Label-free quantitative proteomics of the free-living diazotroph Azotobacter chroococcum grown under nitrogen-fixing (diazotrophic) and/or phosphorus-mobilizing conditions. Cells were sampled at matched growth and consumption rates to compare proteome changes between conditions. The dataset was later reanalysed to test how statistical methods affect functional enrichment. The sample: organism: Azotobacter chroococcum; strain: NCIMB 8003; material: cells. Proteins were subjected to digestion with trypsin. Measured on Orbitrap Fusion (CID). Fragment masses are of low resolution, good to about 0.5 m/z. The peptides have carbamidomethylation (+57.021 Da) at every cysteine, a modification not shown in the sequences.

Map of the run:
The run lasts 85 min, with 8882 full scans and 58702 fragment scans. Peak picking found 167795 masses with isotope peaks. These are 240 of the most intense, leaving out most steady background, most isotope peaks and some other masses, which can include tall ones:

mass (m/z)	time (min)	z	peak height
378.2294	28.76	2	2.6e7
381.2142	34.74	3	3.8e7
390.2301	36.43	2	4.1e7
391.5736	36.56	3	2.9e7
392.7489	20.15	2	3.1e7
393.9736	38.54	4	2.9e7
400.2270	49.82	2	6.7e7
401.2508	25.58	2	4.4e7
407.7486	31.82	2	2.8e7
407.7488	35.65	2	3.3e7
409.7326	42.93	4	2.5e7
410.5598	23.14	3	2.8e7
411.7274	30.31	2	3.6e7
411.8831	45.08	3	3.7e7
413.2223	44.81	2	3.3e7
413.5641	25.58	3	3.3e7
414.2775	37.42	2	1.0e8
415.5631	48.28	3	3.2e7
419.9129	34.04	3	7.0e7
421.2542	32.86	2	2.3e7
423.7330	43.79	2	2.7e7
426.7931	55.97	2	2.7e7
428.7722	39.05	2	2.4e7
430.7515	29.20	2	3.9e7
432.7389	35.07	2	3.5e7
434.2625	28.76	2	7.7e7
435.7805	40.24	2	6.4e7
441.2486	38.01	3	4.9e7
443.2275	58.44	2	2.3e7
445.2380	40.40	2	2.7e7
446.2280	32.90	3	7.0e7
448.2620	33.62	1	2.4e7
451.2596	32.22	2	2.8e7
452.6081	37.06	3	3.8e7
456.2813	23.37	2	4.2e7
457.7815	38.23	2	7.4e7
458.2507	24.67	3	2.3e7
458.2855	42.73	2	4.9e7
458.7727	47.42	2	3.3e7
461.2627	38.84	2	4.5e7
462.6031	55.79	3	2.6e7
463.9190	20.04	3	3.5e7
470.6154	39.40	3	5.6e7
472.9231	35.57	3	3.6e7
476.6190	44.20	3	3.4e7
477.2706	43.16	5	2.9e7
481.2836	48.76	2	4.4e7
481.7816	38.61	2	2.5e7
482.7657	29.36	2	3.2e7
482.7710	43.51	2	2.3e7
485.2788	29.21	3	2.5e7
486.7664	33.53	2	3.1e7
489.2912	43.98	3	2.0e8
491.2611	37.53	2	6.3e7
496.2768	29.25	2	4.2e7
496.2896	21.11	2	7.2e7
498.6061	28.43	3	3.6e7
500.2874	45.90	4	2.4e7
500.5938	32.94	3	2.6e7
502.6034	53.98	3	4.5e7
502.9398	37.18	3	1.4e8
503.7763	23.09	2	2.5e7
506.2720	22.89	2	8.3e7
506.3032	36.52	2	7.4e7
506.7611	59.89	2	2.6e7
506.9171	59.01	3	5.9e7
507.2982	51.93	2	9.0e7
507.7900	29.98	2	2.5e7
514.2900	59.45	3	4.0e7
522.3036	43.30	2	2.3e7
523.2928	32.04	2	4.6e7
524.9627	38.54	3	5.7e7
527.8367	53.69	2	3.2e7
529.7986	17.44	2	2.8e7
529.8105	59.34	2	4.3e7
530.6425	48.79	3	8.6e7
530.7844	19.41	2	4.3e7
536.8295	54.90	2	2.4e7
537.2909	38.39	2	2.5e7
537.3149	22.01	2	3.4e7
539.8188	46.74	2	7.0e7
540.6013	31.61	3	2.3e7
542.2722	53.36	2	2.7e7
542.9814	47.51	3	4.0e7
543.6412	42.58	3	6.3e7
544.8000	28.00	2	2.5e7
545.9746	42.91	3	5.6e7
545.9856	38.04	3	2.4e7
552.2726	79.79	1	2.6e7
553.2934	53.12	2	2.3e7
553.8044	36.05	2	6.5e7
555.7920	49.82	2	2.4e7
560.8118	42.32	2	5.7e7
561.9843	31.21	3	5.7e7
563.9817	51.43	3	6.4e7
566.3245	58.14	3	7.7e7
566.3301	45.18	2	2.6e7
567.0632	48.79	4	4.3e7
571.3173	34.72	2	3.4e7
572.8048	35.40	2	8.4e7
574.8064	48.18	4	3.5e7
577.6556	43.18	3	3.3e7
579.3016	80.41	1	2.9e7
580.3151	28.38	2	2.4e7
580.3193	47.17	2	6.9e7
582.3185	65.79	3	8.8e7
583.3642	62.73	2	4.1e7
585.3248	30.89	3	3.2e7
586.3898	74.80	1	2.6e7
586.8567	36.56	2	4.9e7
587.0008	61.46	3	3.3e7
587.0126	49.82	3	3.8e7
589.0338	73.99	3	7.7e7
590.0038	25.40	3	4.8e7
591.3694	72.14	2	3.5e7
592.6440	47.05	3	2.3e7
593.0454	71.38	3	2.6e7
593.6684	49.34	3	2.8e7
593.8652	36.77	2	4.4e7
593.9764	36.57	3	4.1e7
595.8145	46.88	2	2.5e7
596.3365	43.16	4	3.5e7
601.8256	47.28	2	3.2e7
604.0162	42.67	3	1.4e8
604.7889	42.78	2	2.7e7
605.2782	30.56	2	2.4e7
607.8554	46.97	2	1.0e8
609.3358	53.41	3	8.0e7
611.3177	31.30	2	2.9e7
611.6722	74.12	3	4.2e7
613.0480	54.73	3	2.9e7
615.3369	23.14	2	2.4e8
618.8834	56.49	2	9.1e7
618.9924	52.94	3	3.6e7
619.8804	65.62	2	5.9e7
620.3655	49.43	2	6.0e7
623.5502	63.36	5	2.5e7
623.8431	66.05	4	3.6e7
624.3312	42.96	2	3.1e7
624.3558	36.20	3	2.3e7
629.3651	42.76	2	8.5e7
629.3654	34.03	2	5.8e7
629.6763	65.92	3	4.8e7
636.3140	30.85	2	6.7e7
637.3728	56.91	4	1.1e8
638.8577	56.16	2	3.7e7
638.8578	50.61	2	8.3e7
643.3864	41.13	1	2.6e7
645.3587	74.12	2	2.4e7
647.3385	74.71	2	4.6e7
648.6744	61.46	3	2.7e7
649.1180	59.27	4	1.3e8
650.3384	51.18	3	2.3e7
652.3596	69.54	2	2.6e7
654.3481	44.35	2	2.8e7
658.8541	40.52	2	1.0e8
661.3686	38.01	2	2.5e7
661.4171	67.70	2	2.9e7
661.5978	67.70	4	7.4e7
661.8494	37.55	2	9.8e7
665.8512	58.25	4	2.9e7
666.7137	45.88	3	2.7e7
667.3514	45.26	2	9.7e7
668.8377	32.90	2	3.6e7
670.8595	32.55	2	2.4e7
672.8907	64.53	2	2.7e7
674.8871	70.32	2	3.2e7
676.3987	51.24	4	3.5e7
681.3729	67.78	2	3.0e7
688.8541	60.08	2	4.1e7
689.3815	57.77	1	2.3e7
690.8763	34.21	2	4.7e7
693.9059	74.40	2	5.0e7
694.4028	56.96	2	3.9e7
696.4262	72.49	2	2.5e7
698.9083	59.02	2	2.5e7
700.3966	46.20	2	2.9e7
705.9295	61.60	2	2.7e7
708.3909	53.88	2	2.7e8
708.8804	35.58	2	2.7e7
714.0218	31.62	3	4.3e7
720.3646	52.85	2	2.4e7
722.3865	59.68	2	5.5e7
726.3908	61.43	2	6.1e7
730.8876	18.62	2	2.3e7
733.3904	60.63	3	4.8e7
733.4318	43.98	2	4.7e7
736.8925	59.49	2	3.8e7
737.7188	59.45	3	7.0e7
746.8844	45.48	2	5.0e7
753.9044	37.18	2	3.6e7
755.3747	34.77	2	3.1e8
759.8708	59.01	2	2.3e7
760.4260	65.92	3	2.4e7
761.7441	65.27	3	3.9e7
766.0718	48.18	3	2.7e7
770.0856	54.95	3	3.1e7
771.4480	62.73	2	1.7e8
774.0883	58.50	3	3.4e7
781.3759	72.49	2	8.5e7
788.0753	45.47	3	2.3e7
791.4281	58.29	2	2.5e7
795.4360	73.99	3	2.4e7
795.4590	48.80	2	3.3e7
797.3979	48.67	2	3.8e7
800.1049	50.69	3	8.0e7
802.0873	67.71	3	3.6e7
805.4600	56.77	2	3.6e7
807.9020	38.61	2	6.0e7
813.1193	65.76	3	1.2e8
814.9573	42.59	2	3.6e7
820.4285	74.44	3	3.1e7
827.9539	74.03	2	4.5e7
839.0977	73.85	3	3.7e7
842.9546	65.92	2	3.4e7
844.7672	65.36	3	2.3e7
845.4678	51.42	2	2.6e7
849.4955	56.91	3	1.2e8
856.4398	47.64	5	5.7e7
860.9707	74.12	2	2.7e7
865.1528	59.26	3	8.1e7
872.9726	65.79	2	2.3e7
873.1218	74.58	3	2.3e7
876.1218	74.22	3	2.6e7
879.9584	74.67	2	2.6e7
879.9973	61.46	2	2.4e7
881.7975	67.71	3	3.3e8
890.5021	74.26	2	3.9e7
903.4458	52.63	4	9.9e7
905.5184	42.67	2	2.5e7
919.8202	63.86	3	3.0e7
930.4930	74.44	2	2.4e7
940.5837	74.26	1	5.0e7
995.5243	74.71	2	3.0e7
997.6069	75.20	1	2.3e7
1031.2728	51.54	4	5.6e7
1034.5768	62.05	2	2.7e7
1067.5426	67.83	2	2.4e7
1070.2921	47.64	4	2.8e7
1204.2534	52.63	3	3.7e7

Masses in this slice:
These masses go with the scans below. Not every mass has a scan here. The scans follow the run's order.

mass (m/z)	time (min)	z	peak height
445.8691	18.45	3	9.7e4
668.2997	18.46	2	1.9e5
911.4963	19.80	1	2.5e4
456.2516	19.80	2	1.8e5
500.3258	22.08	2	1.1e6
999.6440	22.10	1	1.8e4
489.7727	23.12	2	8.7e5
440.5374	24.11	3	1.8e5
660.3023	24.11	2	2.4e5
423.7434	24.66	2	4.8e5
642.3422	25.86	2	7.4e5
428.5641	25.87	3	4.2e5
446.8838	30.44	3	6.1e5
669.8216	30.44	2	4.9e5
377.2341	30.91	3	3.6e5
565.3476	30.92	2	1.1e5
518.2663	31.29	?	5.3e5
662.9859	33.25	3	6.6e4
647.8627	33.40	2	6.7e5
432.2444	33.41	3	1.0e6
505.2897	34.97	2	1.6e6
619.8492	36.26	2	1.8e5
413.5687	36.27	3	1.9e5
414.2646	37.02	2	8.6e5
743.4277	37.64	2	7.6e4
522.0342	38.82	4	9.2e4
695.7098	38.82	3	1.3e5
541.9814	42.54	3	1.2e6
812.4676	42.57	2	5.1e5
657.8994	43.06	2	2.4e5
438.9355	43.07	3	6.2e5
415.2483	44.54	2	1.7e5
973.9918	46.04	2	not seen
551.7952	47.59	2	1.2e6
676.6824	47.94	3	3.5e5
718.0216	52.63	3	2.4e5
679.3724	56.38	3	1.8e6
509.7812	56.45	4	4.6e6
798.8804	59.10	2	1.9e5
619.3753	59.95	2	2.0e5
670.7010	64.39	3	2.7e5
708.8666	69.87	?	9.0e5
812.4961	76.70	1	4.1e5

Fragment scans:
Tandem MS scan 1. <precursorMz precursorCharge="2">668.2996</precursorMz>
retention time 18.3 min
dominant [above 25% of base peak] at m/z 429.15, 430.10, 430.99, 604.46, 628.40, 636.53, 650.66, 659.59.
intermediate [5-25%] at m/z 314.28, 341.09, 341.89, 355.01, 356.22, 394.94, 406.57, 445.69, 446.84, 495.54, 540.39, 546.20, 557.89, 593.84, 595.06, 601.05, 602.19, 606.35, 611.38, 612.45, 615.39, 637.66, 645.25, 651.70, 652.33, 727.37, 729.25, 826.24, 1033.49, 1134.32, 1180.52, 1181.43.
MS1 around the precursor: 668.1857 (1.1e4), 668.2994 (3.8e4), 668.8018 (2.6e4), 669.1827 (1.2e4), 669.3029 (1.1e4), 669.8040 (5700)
Interpreted peaks:
314.28 b4
429.15 b5
604.46 y10(2+)
659.59 precursor-H2O(2+)
1033.49 b10
1180.52 b11
ID: AGGKDNTM(ox)NQFH
Assignment confidence: 0.99

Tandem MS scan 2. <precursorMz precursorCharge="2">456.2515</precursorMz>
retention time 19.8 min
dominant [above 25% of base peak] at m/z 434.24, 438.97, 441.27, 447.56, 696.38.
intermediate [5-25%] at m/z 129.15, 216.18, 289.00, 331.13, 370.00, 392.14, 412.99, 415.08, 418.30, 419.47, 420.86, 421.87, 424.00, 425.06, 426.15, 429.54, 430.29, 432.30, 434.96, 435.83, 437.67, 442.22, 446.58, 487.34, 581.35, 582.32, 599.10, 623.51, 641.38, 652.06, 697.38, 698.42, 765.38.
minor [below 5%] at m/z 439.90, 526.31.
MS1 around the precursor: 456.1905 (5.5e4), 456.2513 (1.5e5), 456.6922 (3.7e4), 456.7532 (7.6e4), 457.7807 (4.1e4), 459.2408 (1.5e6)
Interpreted peaks:
129.15 y1-H2O
216.18 b2
331.13 b3
412.99 y7(2+)
418.30 y4
447.56 precursor-H2O(2+)
581.35 y5
582.32 y5 M+1
696.38 y6
697.38 y6 M+1
765.38 b7
ID: SKDYSAIK
Assignment confidence: 0.99

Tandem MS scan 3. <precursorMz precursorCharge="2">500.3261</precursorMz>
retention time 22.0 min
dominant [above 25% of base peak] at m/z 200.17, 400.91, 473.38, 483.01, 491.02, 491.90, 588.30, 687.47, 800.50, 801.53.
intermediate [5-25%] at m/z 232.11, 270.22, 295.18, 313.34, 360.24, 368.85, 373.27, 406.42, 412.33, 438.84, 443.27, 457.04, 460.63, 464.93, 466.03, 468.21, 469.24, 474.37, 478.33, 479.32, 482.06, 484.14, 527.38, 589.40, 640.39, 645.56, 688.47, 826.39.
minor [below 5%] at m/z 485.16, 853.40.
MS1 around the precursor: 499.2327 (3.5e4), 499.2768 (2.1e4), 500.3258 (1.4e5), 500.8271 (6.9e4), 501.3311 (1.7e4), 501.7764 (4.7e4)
Interpreted peaks:
200.17 b2
232.11 y2
313.34 b3
360.24 y3
400.91 y7(2+)
412.33 b4
464.93 y8(2+)
473.38 y4
474.37 y4 M+1
491.02 precursor-H2O(2+)
527.38 b5
588.30 y5
589.40 y5 M+1
640.39 b6
687.47 y6
688.47 y6 M+1
800.50 y7
801.53 y7 M+1
ID: AKIVDIKGR
Assignment confidence: 0.99

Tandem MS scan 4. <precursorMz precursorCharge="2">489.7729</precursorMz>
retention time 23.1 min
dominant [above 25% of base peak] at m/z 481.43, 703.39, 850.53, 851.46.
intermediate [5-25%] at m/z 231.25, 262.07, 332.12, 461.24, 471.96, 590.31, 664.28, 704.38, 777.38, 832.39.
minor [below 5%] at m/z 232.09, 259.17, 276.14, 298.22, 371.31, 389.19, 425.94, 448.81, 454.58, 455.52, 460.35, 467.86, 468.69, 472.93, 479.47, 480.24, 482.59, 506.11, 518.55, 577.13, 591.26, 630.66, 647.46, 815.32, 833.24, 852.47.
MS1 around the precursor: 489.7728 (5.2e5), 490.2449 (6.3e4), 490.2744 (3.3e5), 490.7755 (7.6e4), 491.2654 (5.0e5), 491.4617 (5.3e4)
Interpreted peaks:
231.25 y4(2+)
259.17 b2-NH3
276.14 b2
332.12 y3
371.31 b3-H2O
389.19 b3
461.24 y4
590.31 y5
591.26 y5 M+1
647.46 b5
703.39 y6
704.38 y6 M+1
815.32 b7-NH3
850.53 y7
851.46 y7 M+1
ID: KFLEENAK
Assignment confidence: 0.99

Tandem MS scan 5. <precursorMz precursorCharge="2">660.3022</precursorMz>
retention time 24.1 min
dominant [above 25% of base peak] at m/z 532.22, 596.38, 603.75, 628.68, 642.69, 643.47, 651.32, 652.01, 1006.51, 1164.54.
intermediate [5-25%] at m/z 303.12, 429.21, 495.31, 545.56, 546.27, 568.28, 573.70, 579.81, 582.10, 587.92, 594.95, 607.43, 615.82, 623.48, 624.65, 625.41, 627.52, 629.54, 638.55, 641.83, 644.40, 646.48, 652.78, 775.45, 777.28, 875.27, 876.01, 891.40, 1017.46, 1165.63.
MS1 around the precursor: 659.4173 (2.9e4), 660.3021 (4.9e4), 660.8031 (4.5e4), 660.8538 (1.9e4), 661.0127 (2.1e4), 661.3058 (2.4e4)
Relative to scan 1, this peptide measures about 15.99 Da lighter. Recurring here: that scan's b5. Shifted by that mass, divided by the ion's charge: that scan's b10 to 1017.46, b11 to 1164.54, y10(2+) to 596.38.
Interpreted peaks:
303.12 y2
429.21 b5
596.38 y10(2+)
644.40 b7
651.32 precursor-H2O(2+)
775.45 b8
777.28 y6
891.40 y7
1006.51 y8
1017.46 b10
1164.54 b11
1165.63 b11 M+1
ID: AGGKDNTMNQFH
Assignment confidence: 0.99

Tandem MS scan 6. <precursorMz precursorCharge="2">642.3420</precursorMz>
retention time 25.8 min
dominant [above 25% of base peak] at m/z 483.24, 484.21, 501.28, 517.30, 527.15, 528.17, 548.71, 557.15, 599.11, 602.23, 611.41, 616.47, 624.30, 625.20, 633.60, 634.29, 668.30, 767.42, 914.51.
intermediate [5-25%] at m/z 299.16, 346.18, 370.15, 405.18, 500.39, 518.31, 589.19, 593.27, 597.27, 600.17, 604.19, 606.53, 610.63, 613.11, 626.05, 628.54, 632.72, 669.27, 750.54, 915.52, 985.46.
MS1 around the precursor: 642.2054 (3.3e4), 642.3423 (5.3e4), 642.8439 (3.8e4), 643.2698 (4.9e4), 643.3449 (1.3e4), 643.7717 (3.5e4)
Interpreted peaks:
299.16 b3
346.18 y3
370.15 b4
483.24 y4
500.39 b5-NH3
517.30 b5
518.31 b5 M+1
593.27 y5-H2O
611.41 y5
616.47 b6
633.60 precursor-H2O(2+)
668.30 y6
669.27 y6 M+1
767.42 y7
914.51 y8
915.52 y8 M+1
985.46 y9
ID: AVQAFVGQHGNR
Assignment confidence: 0.99

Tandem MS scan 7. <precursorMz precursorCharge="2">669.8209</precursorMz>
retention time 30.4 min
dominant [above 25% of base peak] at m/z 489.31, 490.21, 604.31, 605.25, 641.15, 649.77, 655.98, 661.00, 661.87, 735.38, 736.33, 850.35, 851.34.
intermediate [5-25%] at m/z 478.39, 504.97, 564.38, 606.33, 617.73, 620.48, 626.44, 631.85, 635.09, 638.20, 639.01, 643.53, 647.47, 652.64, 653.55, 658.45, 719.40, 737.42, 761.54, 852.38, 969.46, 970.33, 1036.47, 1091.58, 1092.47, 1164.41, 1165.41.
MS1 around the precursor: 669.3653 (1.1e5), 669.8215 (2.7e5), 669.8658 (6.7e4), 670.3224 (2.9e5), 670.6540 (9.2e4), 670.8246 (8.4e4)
Interpreted peaks:
489.31 y3
490.21 y3 M+1
604.31 y4
661.00 precursor-H2O(2+)
719.40 y5
735.38 b7
736.33 b7 M+1
850.35 b8
851.34 b8 M+1
969.46 y7
970.33 y7 M+1
1036.47 b9
ID: VGGRYSDDWQR
Assignment confidence: 0.99

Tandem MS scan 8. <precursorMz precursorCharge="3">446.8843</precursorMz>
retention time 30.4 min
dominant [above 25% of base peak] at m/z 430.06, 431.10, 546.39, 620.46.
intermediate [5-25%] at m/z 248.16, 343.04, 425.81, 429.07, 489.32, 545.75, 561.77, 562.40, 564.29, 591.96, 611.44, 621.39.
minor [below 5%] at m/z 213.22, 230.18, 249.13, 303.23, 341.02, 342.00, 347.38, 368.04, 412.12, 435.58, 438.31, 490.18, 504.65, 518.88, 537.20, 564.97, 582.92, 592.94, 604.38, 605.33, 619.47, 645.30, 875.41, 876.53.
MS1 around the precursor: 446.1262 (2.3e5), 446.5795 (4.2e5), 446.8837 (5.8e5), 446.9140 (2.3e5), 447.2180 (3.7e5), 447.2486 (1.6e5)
Interpreted peaks:
303.23 y2
425.81 b8(2+)
489.32 y3
490.18 y3 M+1
518.88 b9(2+)
591.96 y9(2+)
604.38 y4
611.44 y10-H2O(2+)
620.46 y10(2+) or b6
ID: VGGRYSDDWQR
Assignment confidence: 0.99

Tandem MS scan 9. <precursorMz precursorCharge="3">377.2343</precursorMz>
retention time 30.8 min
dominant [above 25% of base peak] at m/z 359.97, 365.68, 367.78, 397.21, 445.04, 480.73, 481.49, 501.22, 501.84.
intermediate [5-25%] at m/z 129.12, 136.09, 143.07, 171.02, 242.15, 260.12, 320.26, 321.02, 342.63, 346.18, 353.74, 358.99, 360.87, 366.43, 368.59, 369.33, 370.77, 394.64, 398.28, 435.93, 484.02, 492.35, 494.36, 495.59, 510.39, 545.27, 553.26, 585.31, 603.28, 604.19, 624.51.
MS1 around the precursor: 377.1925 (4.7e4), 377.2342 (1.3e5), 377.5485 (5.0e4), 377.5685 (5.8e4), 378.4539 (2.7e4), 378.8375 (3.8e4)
Interpreted peaks:
129.12 y1-H2O
136.09 Y immonium
242.15 b2 or y2-H2O
260.12 y2
394.64 y6(2+)
397.21 y3
435.93 b7(2+) or y7-H2O(2+)
445.04 y7(2+)
492.35 b8(2+) or y8-H2O(2+)
501.22 y8(2+)
510.39 y4
624.51 y5
ID: KLTYNIHIK
Assignment confidence: 0.99

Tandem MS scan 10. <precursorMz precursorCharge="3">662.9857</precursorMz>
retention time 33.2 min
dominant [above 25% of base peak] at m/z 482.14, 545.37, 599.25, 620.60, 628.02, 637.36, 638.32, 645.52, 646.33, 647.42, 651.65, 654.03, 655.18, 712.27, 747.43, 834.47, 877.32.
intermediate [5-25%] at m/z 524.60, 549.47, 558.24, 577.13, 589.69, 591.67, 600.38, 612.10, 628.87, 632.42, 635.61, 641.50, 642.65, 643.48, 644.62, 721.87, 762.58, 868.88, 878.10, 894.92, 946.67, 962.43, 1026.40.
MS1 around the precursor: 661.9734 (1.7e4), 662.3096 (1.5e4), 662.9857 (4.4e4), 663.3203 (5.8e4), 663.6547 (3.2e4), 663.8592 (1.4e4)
Interpreted peaks:
482.14 y9(2+)
545.37 y5
632.42 y6
712.27 b6 or y13(2+)
721.87 b13(2+)
747.43 y7
834.47 y8
877.32 y16(2+)
962.43 y9
ID: YASSRFPSEQSDSPSSVR
Assignment confidence: 0.90

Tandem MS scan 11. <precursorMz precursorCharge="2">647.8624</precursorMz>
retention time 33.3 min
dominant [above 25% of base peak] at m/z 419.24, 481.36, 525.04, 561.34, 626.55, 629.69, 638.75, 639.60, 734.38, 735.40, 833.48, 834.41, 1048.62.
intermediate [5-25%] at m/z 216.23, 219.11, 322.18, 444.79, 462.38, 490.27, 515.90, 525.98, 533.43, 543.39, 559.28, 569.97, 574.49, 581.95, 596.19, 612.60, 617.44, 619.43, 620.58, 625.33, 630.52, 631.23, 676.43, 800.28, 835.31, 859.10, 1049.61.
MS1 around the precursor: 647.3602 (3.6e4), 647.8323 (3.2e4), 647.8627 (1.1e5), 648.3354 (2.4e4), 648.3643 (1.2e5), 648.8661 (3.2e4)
Interpreted peaks:
219.11 a2
462.38 b4
481.36 y8(2+)
490.27 y4
525.04 y9(2+)
543.39 b5-H2O
561.34 b5
574.49 y10(2+)
619.43 y5
638.75 precursor-H2O(2+)
676.43 b6
734.38 y6
735.40 y6 M+1
833.48 y7
834.41 y7 M+1
1048.62 y9
1049.61 y9 M+1
ID: FVSKVDETTIR
Assignment confidence: 0.99

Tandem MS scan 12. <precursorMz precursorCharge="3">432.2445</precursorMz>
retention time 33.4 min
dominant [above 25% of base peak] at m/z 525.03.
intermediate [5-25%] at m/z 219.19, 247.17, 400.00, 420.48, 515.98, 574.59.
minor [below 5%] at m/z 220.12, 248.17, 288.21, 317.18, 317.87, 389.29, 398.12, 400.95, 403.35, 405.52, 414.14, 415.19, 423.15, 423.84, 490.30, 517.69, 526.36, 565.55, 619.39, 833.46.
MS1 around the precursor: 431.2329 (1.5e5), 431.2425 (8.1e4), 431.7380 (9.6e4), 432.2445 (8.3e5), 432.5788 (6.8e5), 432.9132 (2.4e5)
Same neutral mass as scan 11, in a different charge state and at about the same time. Shared peaks include that scan's y4, y5, y7, y9(2+) and y10(2+).
Interpreted peaks:
219.19 a2
247.17 b2
389.29 y3
490.30 y4
515.98 y9-H2O(2+)
525.03 y9(2+)
574.59 y10(2+)
619.39 y5
833.46 y7
ID: FVSKVDETTIR
Assignment confidence: 0.99

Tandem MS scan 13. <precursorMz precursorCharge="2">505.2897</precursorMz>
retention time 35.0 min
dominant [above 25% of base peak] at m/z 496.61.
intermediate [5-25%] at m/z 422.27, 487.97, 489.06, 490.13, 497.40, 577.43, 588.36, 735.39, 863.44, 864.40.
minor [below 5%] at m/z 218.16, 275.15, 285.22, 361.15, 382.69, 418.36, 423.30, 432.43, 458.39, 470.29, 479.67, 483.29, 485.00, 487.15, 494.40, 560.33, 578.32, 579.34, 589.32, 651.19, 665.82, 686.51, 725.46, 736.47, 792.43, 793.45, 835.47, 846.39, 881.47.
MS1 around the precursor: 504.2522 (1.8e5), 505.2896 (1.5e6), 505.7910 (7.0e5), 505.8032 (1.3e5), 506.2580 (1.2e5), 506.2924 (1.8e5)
Interpreted peaks:
218.16 y2
275.15 y3
285.22 b2
422.27 y4
423.30 y4 M+1
496.61 precursor-H2O(2+)
588.36 b5
589.32 b5 M+1
725.46 y7
735.39 b6
736.47 b6 M+1
792.43 b7
793.45 b7 M+1
846.39 b8-NH3
863.44 b8
881.47 y8
ID: QRFGVFGAK
Assignment confidence: 0.99

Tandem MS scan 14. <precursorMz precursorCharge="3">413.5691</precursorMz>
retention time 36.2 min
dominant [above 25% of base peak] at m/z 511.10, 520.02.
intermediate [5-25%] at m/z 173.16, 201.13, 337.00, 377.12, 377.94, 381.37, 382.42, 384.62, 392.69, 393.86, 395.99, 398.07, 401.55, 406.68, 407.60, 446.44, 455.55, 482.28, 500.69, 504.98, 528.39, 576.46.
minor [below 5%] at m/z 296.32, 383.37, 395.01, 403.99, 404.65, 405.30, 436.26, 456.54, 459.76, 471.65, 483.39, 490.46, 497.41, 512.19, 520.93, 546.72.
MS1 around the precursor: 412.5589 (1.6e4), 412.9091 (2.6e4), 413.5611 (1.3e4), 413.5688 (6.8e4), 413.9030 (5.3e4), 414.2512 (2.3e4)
Interpreted peaks:
173.16 a2
201.13 b2
407.60 precursor-H2O(3+)
482.28 y4
483.39 y4 M+1
520.02 y9(2+)
576.46 y10(2+)
ID: SLEEQGLVHVK
Assignment confidence: 0.98

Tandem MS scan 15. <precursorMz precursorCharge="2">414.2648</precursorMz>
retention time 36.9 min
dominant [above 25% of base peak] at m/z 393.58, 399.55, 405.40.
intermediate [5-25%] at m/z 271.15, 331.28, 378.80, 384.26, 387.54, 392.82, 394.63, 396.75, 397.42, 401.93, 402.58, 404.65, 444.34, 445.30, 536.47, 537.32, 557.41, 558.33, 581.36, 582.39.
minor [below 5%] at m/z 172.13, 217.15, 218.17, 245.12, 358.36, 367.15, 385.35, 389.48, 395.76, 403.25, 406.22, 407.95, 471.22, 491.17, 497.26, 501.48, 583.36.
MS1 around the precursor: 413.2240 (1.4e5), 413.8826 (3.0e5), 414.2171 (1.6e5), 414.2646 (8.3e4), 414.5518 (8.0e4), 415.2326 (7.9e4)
Interpreted peaks:
172.13 b2
271.15 b3
331.28 y3
367.15 b4-NH3
384.26 b4
385.35 b4 M+1
405.40 precursor-H2O(2+)
444.34 y4
497.26 b5
557.41 y5
558.33 y5 M+1
ID: GNVIIVGR
Assignment confidence: 0.75
Alternative assignments: something else (prob. 0.25)

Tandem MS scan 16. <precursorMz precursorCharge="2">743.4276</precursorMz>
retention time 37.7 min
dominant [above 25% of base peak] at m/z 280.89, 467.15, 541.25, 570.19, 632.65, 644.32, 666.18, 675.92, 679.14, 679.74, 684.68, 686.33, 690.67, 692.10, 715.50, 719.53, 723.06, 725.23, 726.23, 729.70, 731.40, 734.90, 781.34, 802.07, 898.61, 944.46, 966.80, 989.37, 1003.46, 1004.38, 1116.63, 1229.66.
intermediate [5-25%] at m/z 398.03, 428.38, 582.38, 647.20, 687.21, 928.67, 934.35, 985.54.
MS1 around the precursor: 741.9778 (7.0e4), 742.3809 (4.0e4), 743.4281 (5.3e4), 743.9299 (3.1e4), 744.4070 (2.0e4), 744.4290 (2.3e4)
Interpreted peaks:
679.74 y12(2+)
985.54 y9-H2O
1003.46 y9
1004.38 y9 M+1
1116.63 y10
1229.66 y11
ID: KQLLGSNELEVQK
Assignment confidence: 0.75
Alternative assignments: something else (prob. 0.25)

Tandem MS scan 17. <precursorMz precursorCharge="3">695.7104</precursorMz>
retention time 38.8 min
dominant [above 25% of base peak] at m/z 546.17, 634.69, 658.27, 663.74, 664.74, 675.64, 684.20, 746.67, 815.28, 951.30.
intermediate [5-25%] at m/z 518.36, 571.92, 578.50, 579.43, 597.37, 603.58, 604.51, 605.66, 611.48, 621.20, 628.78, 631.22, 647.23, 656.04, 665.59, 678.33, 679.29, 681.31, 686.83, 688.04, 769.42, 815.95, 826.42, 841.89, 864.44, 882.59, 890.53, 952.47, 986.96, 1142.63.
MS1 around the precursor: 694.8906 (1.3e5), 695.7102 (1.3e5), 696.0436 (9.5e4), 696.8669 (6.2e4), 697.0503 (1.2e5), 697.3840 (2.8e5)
Interpreted peaks:
518.36 b10(2+)
611.48 b12(2+)
634.69 y18(3+)
647.23 y12(2+) or y6-NH3
658.27 y19(3+)
815.28 y15(2+)
864.44 y8
890.53 b18(2+)
951.30 y18(2+)
986.96 y19(2+)
ID: IASGQHVVSRGESISSIAMR
Assignment confidence: 0.99

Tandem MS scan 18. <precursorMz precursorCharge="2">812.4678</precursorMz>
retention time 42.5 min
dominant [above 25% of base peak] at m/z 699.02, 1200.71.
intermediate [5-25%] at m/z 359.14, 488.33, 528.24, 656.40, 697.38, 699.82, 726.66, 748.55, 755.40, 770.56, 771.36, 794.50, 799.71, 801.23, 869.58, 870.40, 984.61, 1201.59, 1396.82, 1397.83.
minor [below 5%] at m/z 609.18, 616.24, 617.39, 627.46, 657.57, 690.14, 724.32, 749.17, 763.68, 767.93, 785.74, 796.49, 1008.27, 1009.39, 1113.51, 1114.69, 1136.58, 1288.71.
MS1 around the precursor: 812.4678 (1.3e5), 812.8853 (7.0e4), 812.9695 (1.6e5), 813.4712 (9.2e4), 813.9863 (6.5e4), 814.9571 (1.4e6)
Interpreted peaks:
359.14 y3
656.40 y6
657.57 y6 M+1
699.02 y13(2+)
748.55 y14(2+)
755.40 b7
770.56 y7
869.58 y8
870.40 y8 M+1
984.61 y9
1113.51 y10
1200.71 y11
1201.59 y11 M+1
1396.82 y13
1397.83 y13 M+1
ID: KVPVSEDVNPTVIAR
Assignment confidence: 0.99

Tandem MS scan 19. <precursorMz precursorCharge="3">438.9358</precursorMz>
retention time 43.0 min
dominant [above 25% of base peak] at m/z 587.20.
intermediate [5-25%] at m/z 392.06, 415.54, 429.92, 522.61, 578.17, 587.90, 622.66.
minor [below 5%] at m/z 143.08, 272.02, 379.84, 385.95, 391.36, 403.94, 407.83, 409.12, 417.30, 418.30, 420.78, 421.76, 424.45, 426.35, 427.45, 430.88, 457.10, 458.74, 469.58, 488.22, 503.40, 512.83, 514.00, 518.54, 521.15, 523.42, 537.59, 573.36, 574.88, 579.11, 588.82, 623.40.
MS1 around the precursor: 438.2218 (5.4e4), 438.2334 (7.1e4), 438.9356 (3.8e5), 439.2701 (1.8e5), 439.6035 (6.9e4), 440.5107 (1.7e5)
Interpreted peaks:
143.08 b2
407.83 y7(2+)
522.61 y9(2+)
578.17 y10-H2O(2+) or y10-NH3(2+)
587.20 y10(2+)
622.66 y11(2+)
ID: AAEQTIIATLRK
Assignment confidence: 0.99

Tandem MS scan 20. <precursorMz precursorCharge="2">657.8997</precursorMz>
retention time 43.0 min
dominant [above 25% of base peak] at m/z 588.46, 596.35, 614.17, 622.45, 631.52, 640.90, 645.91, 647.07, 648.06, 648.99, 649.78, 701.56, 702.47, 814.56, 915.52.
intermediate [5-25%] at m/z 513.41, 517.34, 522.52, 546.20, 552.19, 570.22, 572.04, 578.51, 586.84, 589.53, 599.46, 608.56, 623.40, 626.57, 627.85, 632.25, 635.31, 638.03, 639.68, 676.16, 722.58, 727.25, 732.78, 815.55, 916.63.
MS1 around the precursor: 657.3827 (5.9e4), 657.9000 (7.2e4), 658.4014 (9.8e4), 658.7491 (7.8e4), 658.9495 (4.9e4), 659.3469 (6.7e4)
Interpreted peaks:
517.34 y4
522.52 y9(2+)
588.46 y5
589.53 y5 M+1
596.35 b6-H2O
614.17 b6
622.45 y11(2+)
648.99 precursor-H2O(2+)
701.56 y6
702.47 y6 M+1
727.25 b7
814.56 y7
815.55 y7 M+1
915.52 y8
916.63 y8 M+1
ID: AAEQTIIATLRK
Assignment confidence: 0.99

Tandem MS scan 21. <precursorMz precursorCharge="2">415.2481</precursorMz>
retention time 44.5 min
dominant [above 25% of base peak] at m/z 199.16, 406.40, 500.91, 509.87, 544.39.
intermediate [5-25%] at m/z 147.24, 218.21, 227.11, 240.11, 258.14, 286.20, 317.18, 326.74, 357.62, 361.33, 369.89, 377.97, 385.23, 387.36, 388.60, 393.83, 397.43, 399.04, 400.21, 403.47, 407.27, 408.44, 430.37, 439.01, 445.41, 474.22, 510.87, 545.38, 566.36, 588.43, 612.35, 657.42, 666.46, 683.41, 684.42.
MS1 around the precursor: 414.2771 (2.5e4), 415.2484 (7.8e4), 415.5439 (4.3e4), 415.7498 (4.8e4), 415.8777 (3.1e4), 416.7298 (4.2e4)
Interpreted peaks:
147.24 y1
218.21 y2
258.14 a3
286.20 b3
317.18 y3
400.21 b4
406.40 precursor-H2O(2+)
430.37 y4
544.39 y5
545.38 y5 M+1
612.35 b6
657.42 y6
666.46 b7-NH3
683.41 b7
ID: DGLNLVAK
Assignment confidence: 0.99

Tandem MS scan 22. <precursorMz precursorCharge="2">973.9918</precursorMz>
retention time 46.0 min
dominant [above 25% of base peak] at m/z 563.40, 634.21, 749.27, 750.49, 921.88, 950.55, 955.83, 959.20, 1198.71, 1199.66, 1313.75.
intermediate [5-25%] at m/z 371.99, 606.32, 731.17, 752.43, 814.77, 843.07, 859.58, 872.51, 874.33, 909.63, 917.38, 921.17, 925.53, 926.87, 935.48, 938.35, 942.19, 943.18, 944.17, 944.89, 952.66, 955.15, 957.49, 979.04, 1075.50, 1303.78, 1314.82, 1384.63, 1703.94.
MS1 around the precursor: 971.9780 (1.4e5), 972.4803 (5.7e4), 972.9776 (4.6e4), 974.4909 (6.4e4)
Interpreted peaks:
563.40 b6
606.32 a7
634.21 b7
731.17 b8-H2O
749.27 b8
872.51 y8
938.35 y18(2+)
957.49 b10-NH3
1075.50 b11
1198.71 y11
1199.66 y11 M+1
1313.75 y12
1314.82 y12 M+1
1384.63 y13
1703.94 b17
ID: AYAGEAADPQTPTPYVAPK
Assignment confidence: 0.90

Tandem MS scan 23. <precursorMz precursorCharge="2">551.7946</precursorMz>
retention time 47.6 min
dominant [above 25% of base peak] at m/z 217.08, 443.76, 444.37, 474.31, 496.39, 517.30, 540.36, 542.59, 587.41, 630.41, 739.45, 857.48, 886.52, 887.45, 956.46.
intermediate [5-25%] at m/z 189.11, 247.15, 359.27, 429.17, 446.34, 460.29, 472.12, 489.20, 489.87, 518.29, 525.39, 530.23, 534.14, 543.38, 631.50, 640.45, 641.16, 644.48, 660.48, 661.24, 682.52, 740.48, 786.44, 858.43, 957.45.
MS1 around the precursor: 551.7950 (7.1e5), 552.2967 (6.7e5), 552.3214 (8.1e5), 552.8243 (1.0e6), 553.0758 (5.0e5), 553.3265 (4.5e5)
Interpreted peaks:
189.11 a2
217.08 b2
359.27 y3
429.17 b7(2+)
443.76 y7(2+)
496.39 y4
542.59 precursor-H2O(2+)
682.52 y5
739.45 y6
740.48 y6 M+1
857.48 b7
858.43 b7 M+1
886.52 y7
887.45 y7 M+1
956.46 b8
957.45 b8 M+1
ID: SEFGWHLVK
Assignment confidence: 0.99

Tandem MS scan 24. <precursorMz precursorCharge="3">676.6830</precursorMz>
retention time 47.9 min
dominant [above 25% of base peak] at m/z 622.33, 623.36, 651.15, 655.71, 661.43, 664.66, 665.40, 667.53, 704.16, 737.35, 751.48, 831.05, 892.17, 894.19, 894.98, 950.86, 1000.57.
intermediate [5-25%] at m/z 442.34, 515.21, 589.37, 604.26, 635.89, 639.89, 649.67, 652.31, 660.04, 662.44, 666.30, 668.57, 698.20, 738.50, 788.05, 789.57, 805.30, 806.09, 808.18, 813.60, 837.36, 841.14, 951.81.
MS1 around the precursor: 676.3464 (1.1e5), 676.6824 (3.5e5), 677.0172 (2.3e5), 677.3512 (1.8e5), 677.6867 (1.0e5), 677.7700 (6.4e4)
Interpreted peaks:
442.34 a4
515.21 y9(2+)
604.26 y6-H2O
622.33 y6
623.36 y6 M+1
635.89 y11(2+)
704.16 b11(2+)
737.35 y7
738.50 y7 M+1
894.19 y15(2+)
950.86 y16(2+)
1000.57 b8
ID: KIDIQCLEYKDPYASGK
Assignment confidence: 0.90

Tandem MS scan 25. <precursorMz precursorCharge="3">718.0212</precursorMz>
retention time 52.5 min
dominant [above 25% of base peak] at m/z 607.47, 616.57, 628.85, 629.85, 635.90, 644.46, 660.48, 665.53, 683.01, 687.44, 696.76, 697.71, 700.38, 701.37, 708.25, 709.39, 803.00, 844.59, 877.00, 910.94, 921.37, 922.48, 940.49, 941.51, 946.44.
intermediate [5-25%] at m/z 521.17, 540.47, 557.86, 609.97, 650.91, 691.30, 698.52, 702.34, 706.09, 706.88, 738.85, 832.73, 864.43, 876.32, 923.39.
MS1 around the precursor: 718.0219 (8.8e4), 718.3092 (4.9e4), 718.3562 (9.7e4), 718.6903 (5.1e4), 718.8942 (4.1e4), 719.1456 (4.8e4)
Interpreted peaks:
557.86 b10-H2O(2+)
616.57 b11(2+)
660.48 y11(2+)
665.53 y16(3+)
738.85 y12(2+)
803.00 y13(2+)
864.43 y6
876.32 y14(2+)
921.37 y7
940.49 y15(2+)
ID: TGNQFERPTTVGYM(ox)YMLK
Assignment confidence: 0.60
Alternative assignments: TGNQFERPTTVGYMYM(ox)LK (prob. 0.40)

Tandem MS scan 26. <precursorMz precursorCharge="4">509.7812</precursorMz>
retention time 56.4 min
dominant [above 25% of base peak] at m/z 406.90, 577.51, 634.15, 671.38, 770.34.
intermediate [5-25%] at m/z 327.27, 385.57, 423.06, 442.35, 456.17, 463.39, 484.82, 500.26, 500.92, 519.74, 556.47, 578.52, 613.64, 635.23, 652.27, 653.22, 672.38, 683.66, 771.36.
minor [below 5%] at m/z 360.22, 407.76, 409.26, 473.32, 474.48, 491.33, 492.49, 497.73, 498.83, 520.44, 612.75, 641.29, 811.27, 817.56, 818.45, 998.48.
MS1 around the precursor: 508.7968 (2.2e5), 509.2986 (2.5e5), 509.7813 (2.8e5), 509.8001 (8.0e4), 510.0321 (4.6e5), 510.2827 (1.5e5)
Interpreted peaks:
385.57 y10(3+) or b8(2+)
406.90 y7(2+)
423.06 y11(3+)
442.35 b9(2+)
456.17 b5
463.39 y8(2+)
519.74 y9(2+)
556.47 b11(2+)
577.51 y10(2+)
634.15 y11(2+)
641.29 b13(2+)
671.38 b7
672.38 b7 M+1
683.66 y12(2+)
770.34 b8
771.36 b8 M+1
998.48 b10
ID: TPGEASQVIDLLGSHDLKR
Assignment confidence: 0.99

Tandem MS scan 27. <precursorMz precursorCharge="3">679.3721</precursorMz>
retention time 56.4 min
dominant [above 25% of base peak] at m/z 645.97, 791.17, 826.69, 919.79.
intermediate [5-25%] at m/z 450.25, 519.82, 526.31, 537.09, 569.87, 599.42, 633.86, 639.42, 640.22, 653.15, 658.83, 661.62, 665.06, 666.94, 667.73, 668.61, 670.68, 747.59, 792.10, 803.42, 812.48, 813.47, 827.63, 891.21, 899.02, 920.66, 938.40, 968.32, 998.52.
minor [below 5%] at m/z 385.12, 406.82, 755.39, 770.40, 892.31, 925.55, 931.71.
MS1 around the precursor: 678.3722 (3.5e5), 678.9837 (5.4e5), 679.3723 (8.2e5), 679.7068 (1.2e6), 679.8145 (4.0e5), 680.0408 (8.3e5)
The same neutral mass as scan 26, in a different charge state and at about the same time. Recurring here: that scan's b8, b10, y7(2+), y9(2+) and y11(2+).
Interpreted peaks:
385.12 b4
406.82 y7(2+)
519.82 y9(2+)
633.86 y11(2+)
645.97 y18(3+)
747.59 y13(2+)
755.39 y6
770.40 b8
791.17 y14(2+)
812.48 y7
813.47 y7 M+1
826.69 y15(2+)
891.21 y16(2+)
919.79 y17(2+)
925.55 y8
931.71 b18(2+)
998.52 b10
ID: TPGEASQVIDLLGSHDLKR
Assignment confidence: 0.99

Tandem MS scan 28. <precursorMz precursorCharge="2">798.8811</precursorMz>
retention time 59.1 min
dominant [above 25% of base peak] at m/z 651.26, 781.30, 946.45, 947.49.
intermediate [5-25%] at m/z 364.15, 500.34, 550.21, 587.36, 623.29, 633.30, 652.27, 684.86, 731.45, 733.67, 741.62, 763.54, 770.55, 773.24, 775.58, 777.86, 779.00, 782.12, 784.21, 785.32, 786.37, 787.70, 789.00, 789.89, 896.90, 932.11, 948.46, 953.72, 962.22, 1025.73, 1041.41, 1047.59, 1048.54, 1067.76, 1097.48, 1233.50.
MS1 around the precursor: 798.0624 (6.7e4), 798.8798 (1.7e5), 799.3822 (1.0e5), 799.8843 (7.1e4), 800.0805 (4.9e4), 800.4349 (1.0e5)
Interpreted peaks:
364.15 b3
500.34 y5
550.21 b4
587.36 y6
623.29 a5
633.30 b5-H2O
651.26 b5
652.27 b5 M+1
789.89 precursor-H2O(2+)
946.45 y9
947.49 y9 M+1
1047.59 y10
1048.54 y10 M+1
1097.48 b9
1233.50 y11
ID: YAEWTPDFSPANAK
Assignment confidence: 0.90

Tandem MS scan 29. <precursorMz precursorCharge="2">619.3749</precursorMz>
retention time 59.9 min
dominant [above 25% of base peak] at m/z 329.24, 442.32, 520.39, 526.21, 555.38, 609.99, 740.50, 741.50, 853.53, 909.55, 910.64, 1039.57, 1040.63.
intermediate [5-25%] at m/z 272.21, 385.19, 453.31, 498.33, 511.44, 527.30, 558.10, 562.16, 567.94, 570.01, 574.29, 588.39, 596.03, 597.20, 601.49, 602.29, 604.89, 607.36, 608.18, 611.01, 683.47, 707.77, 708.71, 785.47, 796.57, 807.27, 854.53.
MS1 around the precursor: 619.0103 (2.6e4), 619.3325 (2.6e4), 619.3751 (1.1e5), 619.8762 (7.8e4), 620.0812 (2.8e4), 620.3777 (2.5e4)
Interpreted peaks:
272.21 y2
329.24 y3
385.19 b4
442.32 y4
498.33 b5
520.39 y10(2+)
555.38 y5 or b6
570.01 y11(2+)
683.47 y6
740.50 y7
741.50 y7 M+1
796.57 b8
853.53 y8
854.53 y8 M+1
909.55 b9
910.64 b9 M+1
1039.57 y10
1040.63 y10 M+1
ID: VVGQ(deam)LGQILGPR
Assignment confidence: 0.95

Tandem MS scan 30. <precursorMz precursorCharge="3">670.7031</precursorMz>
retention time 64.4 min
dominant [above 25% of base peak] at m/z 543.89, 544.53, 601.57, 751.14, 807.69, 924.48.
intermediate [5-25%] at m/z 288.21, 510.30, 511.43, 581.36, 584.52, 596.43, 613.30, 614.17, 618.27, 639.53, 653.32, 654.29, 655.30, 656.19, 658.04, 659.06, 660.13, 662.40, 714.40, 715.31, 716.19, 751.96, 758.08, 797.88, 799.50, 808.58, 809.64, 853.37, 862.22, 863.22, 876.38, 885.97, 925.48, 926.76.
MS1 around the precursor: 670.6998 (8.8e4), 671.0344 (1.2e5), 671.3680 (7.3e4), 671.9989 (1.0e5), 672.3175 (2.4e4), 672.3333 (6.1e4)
Interpreted peaks:
288.21 y2
510.30 b5
543.89 y9(2+)
581.36 b6
584.52 y15(3+) or y5-NH3
601.57 y10(2+) or y5
618.27 y16(3+)
659.06 y11(2+)
751.14 y13(2+)
797.88 b15(2+)
799.50 y7-H2O
807.69 y14(2+)
862.22 b16(2+)
876.38 y15(2+)
924.48 b9
925.48 b9 M+1
926.76 y16(2+)
ID: SATHLALDDIRESIAELR
Assignment confidence: 0.99

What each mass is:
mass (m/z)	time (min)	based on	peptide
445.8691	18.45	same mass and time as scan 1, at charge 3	AGGKDNTM(ox)NQFH
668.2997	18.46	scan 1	AGGKDNTM(ox)NQFH
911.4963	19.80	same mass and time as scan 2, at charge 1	SKDYSAIK
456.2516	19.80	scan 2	SKDYSAIK
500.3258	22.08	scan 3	AKIVDIKGR
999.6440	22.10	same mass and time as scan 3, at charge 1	AKIVDIKGR
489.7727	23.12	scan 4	KFLEENAK
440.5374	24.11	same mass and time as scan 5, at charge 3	AGGKDNTMNQFH
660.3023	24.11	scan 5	AGGKDNTMNQFH
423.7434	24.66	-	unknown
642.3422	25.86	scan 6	AVQAFVGQHGNR
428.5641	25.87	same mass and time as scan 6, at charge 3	AVQAFVGQHGNR
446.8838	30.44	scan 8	VGGRYSDDWQR
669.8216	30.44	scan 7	VGGRYSDDWQR
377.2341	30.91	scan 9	KLTYNIHIK
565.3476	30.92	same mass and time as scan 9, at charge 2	KLTYNIHIK
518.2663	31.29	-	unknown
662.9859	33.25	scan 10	YASSRFPSEQSDSPSSVR
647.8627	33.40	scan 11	FVSKVDETTIR
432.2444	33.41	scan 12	FVSKVDETTIR
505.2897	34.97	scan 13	QRFGVFGAK
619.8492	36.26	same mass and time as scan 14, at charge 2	SLEEQGLVHVK
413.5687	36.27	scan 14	SLEEQGLVHVK
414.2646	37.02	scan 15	GNVIIVGR (uncertain)
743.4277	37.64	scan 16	KQLLGSNELEVQK (uncertain)
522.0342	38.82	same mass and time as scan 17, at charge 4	IASGQHVVSRGESISSIAMR
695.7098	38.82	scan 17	IASGQHVVSRGESISSIAMR
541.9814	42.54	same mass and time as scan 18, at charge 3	KVPVSEDVNPTVIAR
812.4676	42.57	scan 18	KVPVSEDVNPTVIAR
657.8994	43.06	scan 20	AAEQTIIATLRK
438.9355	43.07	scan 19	AAEQTIIATLRK
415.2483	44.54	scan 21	DGLNLVAK
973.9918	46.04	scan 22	AYAGEAADPQTPTPYVAPK
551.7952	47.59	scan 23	SEFGWHLVK
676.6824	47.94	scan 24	KIDIQCLEYKDPYASGK
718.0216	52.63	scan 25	TGNQFERPTTVGYM(ox)YMLK (site uncertain)
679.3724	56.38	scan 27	TPGEASQVIDLLGSHDLKR
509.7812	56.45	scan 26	TPGEASQVIDLLGSHDLKR
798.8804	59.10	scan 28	YAEWTPDFSPANAK
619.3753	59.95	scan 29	VVGQ(deam)LGQILGPR
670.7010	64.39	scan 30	SATHLALDDIRESIAELR
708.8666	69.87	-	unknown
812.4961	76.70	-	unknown